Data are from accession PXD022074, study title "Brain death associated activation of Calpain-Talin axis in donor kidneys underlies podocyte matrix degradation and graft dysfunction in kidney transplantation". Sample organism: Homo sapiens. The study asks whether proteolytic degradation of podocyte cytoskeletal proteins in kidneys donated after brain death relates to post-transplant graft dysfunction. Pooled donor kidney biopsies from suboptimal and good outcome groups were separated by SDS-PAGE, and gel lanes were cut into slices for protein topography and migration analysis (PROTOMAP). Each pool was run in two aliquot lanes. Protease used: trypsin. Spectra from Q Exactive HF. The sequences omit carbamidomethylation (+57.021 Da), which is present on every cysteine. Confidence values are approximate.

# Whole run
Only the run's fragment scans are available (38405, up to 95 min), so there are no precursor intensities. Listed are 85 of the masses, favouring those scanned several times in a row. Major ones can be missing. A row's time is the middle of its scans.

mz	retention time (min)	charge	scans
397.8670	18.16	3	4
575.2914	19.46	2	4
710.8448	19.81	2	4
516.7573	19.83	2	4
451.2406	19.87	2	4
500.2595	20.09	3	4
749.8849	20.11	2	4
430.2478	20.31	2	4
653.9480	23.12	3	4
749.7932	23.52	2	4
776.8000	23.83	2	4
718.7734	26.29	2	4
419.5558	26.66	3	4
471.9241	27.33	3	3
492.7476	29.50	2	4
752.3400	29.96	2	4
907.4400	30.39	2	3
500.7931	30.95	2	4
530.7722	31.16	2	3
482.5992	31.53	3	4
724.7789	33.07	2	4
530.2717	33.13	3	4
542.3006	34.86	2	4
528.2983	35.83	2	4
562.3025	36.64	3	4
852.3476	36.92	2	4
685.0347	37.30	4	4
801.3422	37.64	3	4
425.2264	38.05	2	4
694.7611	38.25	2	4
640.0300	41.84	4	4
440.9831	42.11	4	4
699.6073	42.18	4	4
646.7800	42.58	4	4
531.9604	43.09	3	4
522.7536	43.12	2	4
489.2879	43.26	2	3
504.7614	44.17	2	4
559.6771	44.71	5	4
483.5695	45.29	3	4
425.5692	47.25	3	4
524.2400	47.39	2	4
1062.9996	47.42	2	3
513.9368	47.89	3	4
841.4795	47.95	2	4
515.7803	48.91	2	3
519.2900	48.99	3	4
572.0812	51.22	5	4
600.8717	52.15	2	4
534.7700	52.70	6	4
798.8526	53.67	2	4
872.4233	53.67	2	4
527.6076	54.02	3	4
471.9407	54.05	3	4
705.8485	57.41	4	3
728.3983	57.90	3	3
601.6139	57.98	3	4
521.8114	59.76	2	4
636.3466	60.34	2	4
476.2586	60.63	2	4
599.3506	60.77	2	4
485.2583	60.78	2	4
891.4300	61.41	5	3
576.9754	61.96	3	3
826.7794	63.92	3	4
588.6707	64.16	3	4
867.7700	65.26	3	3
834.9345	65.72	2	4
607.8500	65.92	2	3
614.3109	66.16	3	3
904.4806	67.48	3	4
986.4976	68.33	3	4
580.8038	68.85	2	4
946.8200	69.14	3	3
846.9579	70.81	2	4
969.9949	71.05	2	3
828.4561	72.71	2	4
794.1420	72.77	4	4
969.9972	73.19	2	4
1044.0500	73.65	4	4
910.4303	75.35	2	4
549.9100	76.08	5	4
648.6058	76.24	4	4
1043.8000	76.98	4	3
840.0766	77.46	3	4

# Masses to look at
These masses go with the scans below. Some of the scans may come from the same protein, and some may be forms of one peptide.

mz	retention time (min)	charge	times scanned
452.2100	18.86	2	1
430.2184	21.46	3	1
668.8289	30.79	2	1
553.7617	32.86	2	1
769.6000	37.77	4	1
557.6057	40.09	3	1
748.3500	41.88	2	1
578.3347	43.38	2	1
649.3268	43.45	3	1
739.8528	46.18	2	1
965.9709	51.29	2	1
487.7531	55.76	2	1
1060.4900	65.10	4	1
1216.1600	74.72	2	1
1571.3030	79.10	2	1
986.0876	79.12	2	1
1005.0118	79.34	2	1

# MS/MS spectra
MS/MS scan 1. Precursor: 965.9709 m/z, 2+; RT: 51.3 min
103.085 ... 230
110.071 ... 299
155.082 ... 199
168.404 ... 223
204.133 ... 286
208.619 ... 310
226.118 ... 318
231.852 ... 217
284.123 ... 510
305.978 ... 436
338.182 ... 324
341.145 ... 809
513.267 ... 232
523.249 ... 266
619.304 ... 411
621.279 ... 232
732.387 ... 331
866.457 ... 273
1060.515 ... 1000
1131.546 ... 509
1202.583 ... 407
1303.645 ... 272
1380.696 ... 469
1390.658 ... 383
Fragment annotation: 155.082 [b2], 204.133 [y2], 226.118 [b3], 284.123 [int(PAD)], 341.145 [b4], 523.249 [b6-H2O], 619.304 [y7], 732.387 [y8], 1060.515 [y12], 1131.546 [y13], 1202.583 [y14], 1303.645 [y15], 1390.658 [y16]
Matches:
1) GPADSLSTAAGAAELSAEGAGK: confident

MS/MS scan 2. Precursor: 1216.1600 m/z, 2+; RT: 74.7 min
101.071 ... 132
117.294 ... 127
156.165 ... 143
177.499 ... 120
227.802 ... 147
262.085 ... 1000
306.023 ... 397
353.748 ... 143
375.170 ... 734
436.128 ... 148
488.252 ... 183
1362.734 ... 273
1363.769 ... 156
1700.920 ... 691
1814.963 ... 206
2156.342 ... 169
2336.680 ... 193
Fragment annotation: 101.071 [imm. Q], 262.085 [b2], 375.170 [b3], 488.252 [b4], 1362.734 [y12], 1700.920 [y15], 1814.963 [y16]
Matches:
1) NM(ox)LLQNPQLAYALLQAQVVMR with an M+1 precursor: probable

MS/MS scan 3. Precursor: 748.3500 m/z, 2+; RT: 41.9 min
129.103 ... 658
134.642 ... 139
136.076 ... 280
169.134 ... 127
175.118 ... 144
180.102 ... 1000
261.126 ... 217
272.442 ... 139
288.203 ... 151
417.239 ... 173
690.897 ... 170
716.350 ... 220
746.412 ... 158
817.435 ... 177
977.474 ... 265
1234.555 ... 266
Fragment annotation: 175.118 [y1], 261.126 [b2], 288.203 [y2], 417.239 [y3], 746.412 [y6], 817.435 [y7], 977.474 [y8], 1234.555 [y10]
Matches:
1) LM(ox)EQCASLEELR with an M+1 precursor: confident

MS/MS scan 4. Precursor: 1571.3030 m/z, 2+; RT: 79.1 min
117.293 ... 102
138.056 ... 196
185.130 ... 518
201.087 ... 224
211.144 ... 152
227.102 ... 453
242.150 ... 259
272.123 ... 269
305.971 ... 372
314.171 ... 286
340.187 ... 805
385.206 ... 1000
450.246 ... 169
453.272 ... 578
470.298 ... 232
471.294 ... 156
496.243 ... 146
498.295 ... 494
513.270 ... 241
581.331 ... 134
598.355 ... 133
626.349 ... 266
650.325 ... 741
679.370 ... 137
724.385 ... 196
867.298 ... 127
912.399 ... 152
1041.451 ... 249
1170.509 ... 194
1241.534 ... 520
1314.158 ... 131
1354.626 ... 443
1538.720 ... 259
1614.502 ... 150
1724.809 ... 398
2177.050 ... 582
Fragment annotation: 185.130 [b2], 201.087 [int(AE)], 211.144 [int(LP)], 227.102 [int(PE)], 242.150 [int(LQ)], 272.123 [int(AEA)], 314.171 [b3], 340.187 [int(PEL)], 385.206 [b4], 450.246 [y3], 453.272 [int(ELPL)], 470.298 [a5], 498.295 [b5], 598.355 [a6], 626.349 [b6], 650.325 [y5], 679.370 [int(PELPLE)], 1041.451 [y8], 1170.509 [y9], 1241.534 [y10], 1314.158 [y23-NH3²⁺], 1354.626 [y11], 1538.720 [y13], 1724.809 [y15], 2177.050 [y19]
Matches:
1) LAEALQPELPLELGEAILAEEFDAEFQR: confident

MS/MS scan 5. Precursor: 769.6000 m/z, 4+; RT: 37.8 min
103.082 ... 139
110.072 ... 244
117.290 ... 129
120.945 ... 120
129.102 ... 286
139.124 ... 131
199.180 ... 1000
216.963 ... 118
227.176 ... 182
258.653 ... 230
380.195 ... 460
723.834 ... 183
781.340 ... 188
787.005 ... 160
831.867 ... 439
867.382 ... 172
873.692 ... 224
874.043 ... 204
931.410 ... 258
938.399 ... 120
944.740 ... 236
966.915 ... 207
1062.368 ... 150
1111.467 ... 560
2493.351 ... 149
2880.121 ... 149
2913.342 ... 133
Fragment annotation: 110.072 [imm. H], 199.180 [a2], 227.176 [b2], 258.653 [y4²⁺], 380.195 [y7²⁺], 723.834 [y14²⁺], 781.340 [y15²⁺], 787.005 [y23³⁺], 831.867 [y16²⁺], 867.382 [y17²⁺], 873.692 [y25³⁺], 931.410 [y19²⁺], 1111.467 [y22²⁺]
Matches:
1) LLETPYHCEAGAATDAEATEADGADGRQR: probable

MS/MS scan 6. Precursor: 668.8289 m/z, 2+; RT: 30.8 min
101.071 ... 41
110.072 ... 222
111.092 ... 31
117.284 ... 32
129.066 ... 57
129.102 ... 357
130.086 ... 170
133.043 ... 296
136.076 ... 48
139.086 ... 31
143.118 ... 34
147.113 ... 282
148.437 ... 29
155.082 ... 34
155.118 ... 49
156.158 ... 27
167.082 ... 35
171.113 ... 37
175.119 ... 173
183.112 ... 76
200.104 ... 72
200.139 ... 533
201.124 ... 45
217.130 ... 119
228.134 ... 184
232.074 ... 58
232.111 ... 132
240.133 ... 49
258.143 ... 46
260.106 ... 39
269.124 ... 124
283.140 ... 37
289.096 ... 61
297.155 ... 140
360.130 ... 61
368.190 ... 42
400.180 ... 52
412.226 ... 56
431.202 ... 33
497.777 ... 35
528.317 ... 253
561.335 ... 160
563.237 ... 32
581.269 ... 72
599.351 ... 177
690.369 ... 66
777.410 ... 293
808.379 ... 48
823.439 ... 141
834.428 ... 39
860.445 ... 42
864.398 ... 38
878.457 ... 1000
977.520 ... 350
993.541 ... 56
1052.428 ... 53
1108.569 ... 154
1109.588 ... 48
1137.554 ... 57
Fragment annotation: 101.071 [a2], 129.066 [b2], 133.043 [imm. C(cam)], 175.119 [y1], 200.104 [b3], 289.096 [int(GAC)], 360.130 [b4], 561.335 [y5], 690.369 [y6], 777.410 [y7], 860.445 [y8-H2O], 878.457 [y8], 977.520 [y9], 1137.554 [y10]
Matches:
1) AGACVTSESTVVR: confident
Probable second peptide in the scan: NLDGISHAPNAVK [z=2] - 147.113 [y1], 228.134 [b2], 400.180 [b4], 528.317 [y5], 599.351 [y6], 823.439 [y8], 993.541 [y10], 1108.569 [y11]

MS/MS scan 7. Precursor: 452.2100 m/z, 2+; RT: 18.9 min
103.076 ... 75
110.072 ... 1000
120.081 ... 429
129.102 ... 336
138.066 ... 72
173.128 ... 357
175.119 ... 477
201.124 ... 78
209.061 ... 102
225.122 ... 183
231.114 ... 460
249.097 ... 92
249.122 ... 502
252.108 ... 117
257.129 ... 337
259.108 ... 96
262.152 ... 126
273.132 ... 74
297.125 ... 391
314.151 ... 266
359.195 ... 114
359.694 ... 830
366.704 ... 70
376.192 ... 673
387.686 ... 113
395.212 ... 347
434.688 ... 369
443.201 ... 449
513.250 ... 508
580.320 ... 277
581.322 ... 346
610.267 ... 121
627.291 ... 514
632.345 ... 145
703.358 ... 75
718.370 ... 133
Fragment annotation: 110.072 [imm. H], 120.081 [imm. F], 175.119 [y1], 249.122 [a2], 252.108 [int(NH)], 257.129 [y4²⁺], 259.108 [b2-H2O], 262.152 [y2], 314.151 [y5²⁺], 376.192 [y3], 387.686 [y6²⁺], 443.201 [prec-H2O²⁺], 513.250 [y4], 610.267 [y5-NH3], 627.291 [y5]
Matches:
1) EFNHNSR: probable

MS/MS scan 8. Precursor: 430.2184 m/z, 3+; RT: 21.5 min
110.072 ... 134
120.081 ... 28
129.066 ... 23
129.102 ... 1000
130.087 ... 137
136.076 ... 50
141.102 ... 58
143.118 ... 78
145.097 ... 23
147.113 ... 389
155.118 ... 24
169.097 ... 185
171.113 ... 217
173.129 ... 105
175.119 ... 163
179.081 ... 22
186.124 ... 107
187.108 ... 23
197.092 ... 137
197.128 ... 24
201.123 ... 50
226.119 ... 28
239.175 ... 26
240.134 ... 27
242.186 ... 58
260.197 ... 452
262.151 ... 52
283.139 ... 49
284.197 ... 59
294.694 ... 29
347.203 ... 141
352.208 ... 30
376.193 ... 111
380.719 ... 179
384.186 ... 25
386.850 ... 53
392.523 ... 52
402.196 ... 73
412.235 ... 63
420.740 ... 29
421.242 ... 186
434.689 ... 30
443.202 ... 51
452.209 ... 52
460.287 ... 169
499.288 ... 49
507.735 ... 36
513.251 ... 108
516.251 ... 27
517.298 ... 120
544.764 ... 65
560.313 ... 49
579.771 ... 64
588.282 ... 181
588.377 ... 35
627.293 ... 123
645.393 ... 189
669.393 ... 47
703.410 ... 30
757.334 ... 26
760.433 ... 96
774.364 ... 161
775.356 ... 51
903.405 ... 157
Compared with scan 7, the neutral mass is about 385.23 Da heavier. Shared peaks include that scan's y1, y2, y3, y4 and y5.
Fragment annotation: 110.072 [imm. H], 120.081 [imm. F], 173.129 [a2], 175.119 [y1], 201.123 [b2], 240.134 [b3-H2O], 262.151 [y2], 376.193 [y3], 392.523 [y10³⁺], 402.196 [int(SGKE)], 443.202 [y7-H2O²⁺], 452.209 [y7²⁺], 507.735 [y8-NH3²⁺], 513.251 [y4], 516.251 [y8²⁺], 544.764 [y9²⁺], 579.771 [y10-NH3²⁺], 588.282 [y10²⁺], 627.293 [y5], 757.334 [y6-NH3], 774.364 [y6], 903.405 [y7]
Matches:
1) LSGKEFNHNSR: confident
Probable second peptide in the scan: VGDKIATR [z=2] - 347.203 [y3], 460.287 [y4], 703.410 [y6], 760.433 [y7]

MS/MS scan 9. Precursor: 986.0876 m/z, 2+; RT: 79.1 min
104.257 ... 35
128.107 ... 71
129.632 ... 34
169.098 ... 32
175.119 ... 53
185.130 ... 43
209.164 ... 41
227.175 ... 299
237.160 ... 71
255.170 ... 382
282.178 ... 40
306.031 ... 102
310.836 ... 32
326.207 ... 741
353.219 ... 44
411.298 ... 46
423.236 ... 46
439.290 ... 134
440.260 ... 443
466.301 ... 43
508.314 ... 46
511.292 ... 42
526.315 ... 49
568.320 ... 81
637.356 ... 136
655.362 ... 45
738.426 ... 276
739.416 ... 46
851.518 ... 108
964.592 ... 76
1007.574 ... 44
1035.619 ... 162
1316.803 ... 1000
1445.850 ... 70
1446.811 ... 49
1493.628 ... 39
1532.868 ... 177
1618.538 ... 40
Fragment annotation: 128.107 [a1], 169.098 [int(PA)], 175.119 [y1], 185.130 [int(AL)], 227.175 [a2], 237.160 [b2-H2O], 255.170 [b2], 282.178 [int(PAL)], 326.207 [b3], 353.219 [int(PALA)], 411.298 [a4], 423.236 [y4-NH3], 439.290 [b4], 440.260 [y4], 466.301 [int(PALAL)], 508.314 [b5-H2O], 511.292 [y5], 526.315 [b5], 568.320 [y6], 637.356 [b6-H2O], 655.362 [b6], 738.426 [y8], 851.518 [y9], 964.592 [y10], 1007.574 [b10], 1035.619 [y11], 1316.803 [y14], 1445.850 [y15], 1532.868 [y16]
Matches:
1) (ac)-LVALSEPALALLGLGAPPAR: probable

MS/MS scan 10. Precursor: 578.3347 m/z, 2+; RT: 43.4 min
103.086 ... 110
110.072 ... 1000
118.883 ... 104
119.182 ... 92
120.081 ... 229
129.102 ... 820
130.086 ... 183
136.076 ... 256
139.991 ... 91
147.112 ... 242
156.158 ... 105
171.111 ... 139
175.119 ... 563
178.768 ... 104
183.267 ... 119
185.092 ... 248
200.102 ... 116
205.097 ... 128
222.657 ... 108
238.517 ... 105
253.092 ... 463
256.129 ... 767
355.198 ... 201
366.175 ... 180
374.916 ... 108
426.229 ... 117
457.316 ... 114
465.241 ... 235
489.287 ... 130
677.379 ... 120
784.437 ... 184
Fragment annotation: 175.119 [y1], 185.092 [b2], 256.129 [b3], 355.198 [b4], 426.229 [b5], 489.287 [y4], 784.437 [y8-NH3]
Matches:
1) (ac)-AAAVAVAAASRR: probable

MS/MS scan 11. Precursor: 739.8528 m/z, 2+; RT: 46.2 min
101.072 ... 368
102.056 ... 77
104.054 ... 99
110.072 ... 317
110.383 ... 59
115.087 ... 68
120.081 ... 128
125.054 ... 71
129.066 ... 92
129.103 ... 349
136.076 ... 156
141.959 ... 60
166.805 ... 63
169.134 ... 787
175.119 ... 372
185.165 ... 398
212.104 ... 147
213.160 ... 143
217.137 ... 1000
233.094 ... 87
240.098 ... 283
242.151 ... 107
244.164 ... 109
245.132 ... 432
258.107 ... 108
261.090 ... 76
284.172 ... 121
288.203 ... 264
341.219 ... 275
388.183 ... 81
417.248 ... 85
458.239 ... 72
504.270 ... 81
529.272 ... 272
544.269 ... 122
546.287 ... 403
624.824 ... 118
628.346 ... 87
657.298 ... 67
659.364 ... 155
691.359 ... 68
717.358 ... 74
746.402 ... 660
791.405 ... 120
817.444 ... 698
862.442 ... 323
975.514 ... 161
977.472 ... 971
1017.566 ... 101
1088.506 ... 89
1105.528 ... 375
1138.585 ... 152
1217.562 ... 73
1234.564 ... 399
Fragment annotation: 101.072 [imm. Q], 102.056 [imm. E], 104.054 [imm. M], 175.119 [y1], 217.137 [a2], 233.094 [int(ME-CO)], 240.098 [int(EQ-H2O)], 245.132 [b2], 258.107 [int(EQ)], 261.090 [int(ME)], 288.203 [y2], 417.248 [y3], 544.269 [y9-H2O²⁺], 546.287 [y4], 659.364 [y5], 746.402 [y6], 817.444 [y7], 977.472 [y8], 1088.506 [y9-NH3], 1105.528 [y9], 1217.562 [y10-NH3], 1234.564 [y10]
Matches:
1) LMEQCASLEELR: confident
Probable second peptide in the scan: VIQYLAYVASSHK [z=2] - 213.160 [b2], 284.172 [y2], 341.219 [b3], 458.239 [y4], 529.272 [y5], 791.405 [y7], 862.442 [y8], 1138.585 [y10]

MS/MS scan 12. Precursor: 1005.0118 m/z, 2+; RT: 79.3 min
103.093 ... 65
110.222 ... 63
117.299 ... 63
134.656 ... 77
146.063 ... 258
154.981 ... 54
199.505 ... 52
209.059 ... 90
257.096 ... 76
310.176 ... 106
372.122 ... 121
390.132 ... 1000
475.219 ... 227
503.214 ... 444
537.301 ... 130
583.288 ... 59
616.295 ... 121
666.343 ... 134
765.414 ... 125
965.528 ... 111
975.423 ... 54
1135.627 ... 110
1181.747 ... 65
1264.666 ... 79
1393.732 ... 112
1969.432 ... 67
Fragment annotation: 146.063 [a1], 257.096 [b2-H2O], 310.176 [y2], 372.122 [b3-H2O], 390.132 [b3], 475.219 [a4], 503.214 [b4], 537.301 [y4], 616.295 [b5], 666.343 [y5], 765.414 [y6], 965.528 [y8], 1135.627 [y10], 1264.666 [y11], 1393.732 [y12]
Matches:
1) (ac)-MTDLLEEGITVVENIYK: probable

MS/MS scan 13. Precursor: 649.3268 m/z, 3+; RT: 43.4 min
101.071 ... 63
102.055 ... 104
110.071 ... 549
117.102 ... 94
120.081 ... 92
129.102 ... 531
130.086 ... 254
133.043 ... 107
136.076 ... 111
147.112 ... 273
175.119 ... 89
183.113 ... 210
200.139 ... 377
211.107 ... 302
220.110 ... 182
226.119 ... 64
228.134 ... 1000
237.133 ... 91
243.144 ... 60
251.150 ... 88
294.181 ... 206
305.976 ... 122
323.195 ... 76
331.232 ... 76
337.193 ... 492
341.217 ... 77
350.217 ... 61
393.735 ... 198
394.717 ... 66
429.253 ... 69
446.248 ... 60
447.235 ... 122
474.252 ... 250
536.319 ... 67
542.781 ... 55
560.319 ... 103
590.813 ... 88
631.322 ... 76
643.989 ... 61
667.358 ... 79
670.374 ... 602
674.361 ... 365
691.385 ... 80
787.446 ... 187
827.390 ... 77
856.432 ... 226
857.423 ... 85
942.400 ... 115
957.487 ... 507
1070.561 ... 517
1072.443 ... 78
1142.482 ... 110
Fragment annotation: 101.071 [a1], 102.055 [imm. E], 110.071 [imm. H], 120.081 [imm. F], 129.102 [y1-H2O], 130.086 [y1-NH3], 133.043 [imm. C(cam)], 147.112 [y1], 200.139 [a2], 211.107 [b2-NH3], 228.134 [b2], 237.133 [int(VH)], 243.144 [int(NK)], 251.150 [int(HL)], 294.181 [y2], 337.193 [b6-H2O²⁺], 341.217 [int(LNL)], 350.217 [int(VHL)], 393.735 [b7-H2O²⁺], 429.253 [b8-H2O²⁺], 446.248 [b4-H2O], 447.235 [b4-NH3], 536.319 [y4], 560.319 [b5-NH3], 667.358 [y5], 674.361 [b6-NH3], 691.385 [b6], 787.446 [b7-NH3], 827.390 [y6], 942.400 [y7], 1142.482 [y9]
Matches:
1) QVVHLNLAEDCMNKFK: confident

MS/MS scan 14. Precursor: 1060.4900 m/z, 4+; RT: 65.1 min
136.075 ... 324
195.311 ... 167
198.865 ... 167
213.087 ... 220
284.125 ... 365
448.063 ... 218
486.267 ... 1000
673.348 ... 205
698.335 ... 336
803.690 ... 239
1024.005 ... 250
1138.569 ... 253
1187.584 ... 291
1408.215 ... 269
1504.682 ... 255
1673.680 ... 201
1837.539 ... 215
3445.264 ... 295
Fragment annotation: 136.075 [imm. Y], 213.087 [int(PD)], 284.125 [int(PDA)], 486.267 [y5], 698.335 [y7], 1024.005 [b17²⁺], 1187.584 [b20²⁺]
Matches:
1) CKEINISFIPHESQVYTLDVPDAFYYCYSPDPGNAK with an M+1 precursor: possible

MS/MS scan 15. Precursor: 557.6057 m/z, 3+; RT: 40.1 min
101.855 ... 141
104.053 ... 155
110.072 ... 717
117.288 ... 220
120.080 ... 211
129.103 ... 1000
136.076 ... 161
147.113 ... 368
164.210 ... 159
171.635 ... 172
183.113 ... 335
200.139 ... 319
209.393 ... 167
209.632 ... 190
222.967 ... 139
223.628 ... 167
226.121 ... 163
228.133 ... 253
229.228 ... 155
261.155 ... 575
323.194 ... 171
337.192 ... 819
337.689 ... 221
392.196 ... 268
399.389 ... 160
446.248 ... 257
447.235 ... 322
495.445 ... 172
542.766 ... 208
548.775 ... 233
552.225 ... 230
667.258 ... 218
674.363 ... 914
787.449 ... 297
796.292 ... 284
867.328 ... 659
Relative to scan 13, the neutral mass is about 275.16 Da lighter. Shared peaks include scan 13's b2 and y1. Shifted by that mass: that scan's y4 to 261.155 (y2 here), y5 to 392.196 (y3 here), y6 to 552.225 (y4 here), y9 to 867.328 (y7 here).
Fragment annotation: 104.053 [imm. M], 110.072 [imm. H], 129.103 [y1-H2O], 147.113 [y1], 200.139 [a2], 223.628 [b4-H2O²⁺], 228.133 [b2], 261.155 [y2], 337.192 [b6-H2O²⁺], 337.689 [b6-NH3²⁺], 392.196 [y3], 446.248 [b4-H2O], 447.235 [b4-NH3], 552.225 [y4], 667.258 [y5], 674.363 [b6-NH3], 787.449 [b7-NH3], 796.292 [y6], 867.328 [y7]
Matches:
1) QVVHLNLAEDCMNK: confident

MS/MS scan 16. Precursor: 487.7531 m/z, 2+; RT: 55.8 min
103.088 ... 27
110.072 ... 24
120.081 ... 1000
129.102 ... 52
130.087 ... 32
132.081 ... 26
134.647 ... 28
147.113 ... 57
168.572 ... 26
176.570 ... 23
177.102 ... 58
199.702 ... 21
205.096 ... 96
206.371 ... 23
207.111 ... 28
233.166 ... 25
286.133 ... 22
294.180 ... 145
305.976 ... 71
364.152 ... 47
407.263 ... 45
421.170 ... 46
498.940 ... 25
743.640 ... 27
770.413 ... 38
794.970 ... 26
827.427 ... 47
Fragment annotation: 120.081 [imm. F], 129.102 [y1-H2O], 130.087 [y1-NH3], 147.113 [y1], 177.102 [a2], 205.096 [b2], 294.180 [y2], 364.152 [int(SFE)], 407.263 [y3], 421.170 [int(GSFE)], 827.427 [y7]
Matches:
1) FGSFEIFK: confident

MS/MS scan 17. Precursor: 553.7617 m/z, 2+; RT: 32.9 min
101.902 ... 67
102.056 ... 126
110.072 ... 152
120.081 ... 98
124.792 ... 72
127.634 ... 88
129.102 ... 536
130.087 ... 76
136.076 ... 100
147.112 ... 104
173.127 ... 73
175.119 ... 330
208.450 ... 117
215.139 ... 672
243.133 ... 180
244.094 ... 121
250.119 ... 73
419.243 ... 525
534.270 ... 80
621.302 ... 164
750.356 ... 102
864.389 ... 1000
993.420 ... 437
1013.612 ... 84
Fragment annotation: 102.056 [imm. E], 175.119 [y1], 215.139 [a2], 243.133 [b2], 244.094 [int(EN)], 419.243 [y3], 534.270 [y4], 621.302 [y5], 864.389 [y7]
Matches:
1) IENESDMIR: confident

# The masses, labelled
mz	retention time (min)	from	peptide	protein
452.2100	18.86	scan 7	EFNHNSR	CFHR5
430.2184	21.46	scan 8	LSGKEFNHNSR	CFHR5
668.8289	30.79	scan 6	AGACVTSESTVVR	SELENOO
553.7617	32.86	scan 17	IENESDMIR	STXBP3
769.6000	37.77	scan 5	LLETPYHCEAGAATDAEATEADGADGRQR	SELENOO
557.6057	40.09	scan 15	QVVHLNLAEDCMNK	STXBP3
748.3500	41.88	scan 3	LM(ox)EQCASLEELR with an M+1 precursor	SELENOO
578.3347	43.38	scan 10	(ac)-AAAVAVAAASRR	IRF2BP2
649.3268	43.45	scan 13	QVVHLNLAEDCMNKFK	STXBP3
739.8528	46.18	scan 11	LMEQCASLEELR	SELENOO
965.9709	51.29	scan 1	GPADSLSTAAGAAELSAEGAGK	IRF2BP2
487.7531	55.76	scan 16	FGSFEIFK	SELENOO
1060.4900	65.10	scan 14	CKEINISFIPHESQVYTLDVPDAFYYCYSPDPGNAK with an M+1 precursor (uncertain)	STXBP3, if the peptide is right
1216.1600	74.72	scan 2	NM(ox)LLQNPQLAYALLQAQVVMR with an M+1 precursor	CSTF2 (or a close relative)
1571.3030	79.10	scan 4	LAEALQPELPLELGEAILAEEFDAEFQR	SELENOO
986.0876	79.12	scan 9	(ac)-LVALSEPALALLGLGAPPAR	SELENOO
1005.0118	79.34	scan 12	(ac)-MTDLLEEGITVVENIYK	STXBP3

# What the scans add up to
- Scans 1 and 10: 2 peptides of Interferon regulatory factor 2-binding protein 2 (IRF2BP2, Q7Z5L9). These scans cover residues 2-13 and 268-289 of its 587 residues.
- Scans 3, 4, 5, 6, 9, 11 and 16: 6 peptides of Protein adenylyltransferase SelO, mitochondrial (SELENOO, Q9BVL4). These scans cover residues 95-114, 216-228, 254-261, 389-416, 480-491 and 622-650 of its 669 residues.
- Scans 7 and 8: 2 peptides of Complement factor H-related protein 5 (CFHR5, Q9BXR6). These scans cover residues 344-354 of its 569 residues.
- Scans 12, 13, 15 and 17: 4 peptides of Syntaxin-binding protein 3 (STXBP3, O00186). These scans cover residues 51-67, 344-359 and 432-440 of its 592 residues. Scan 14 may belong here too.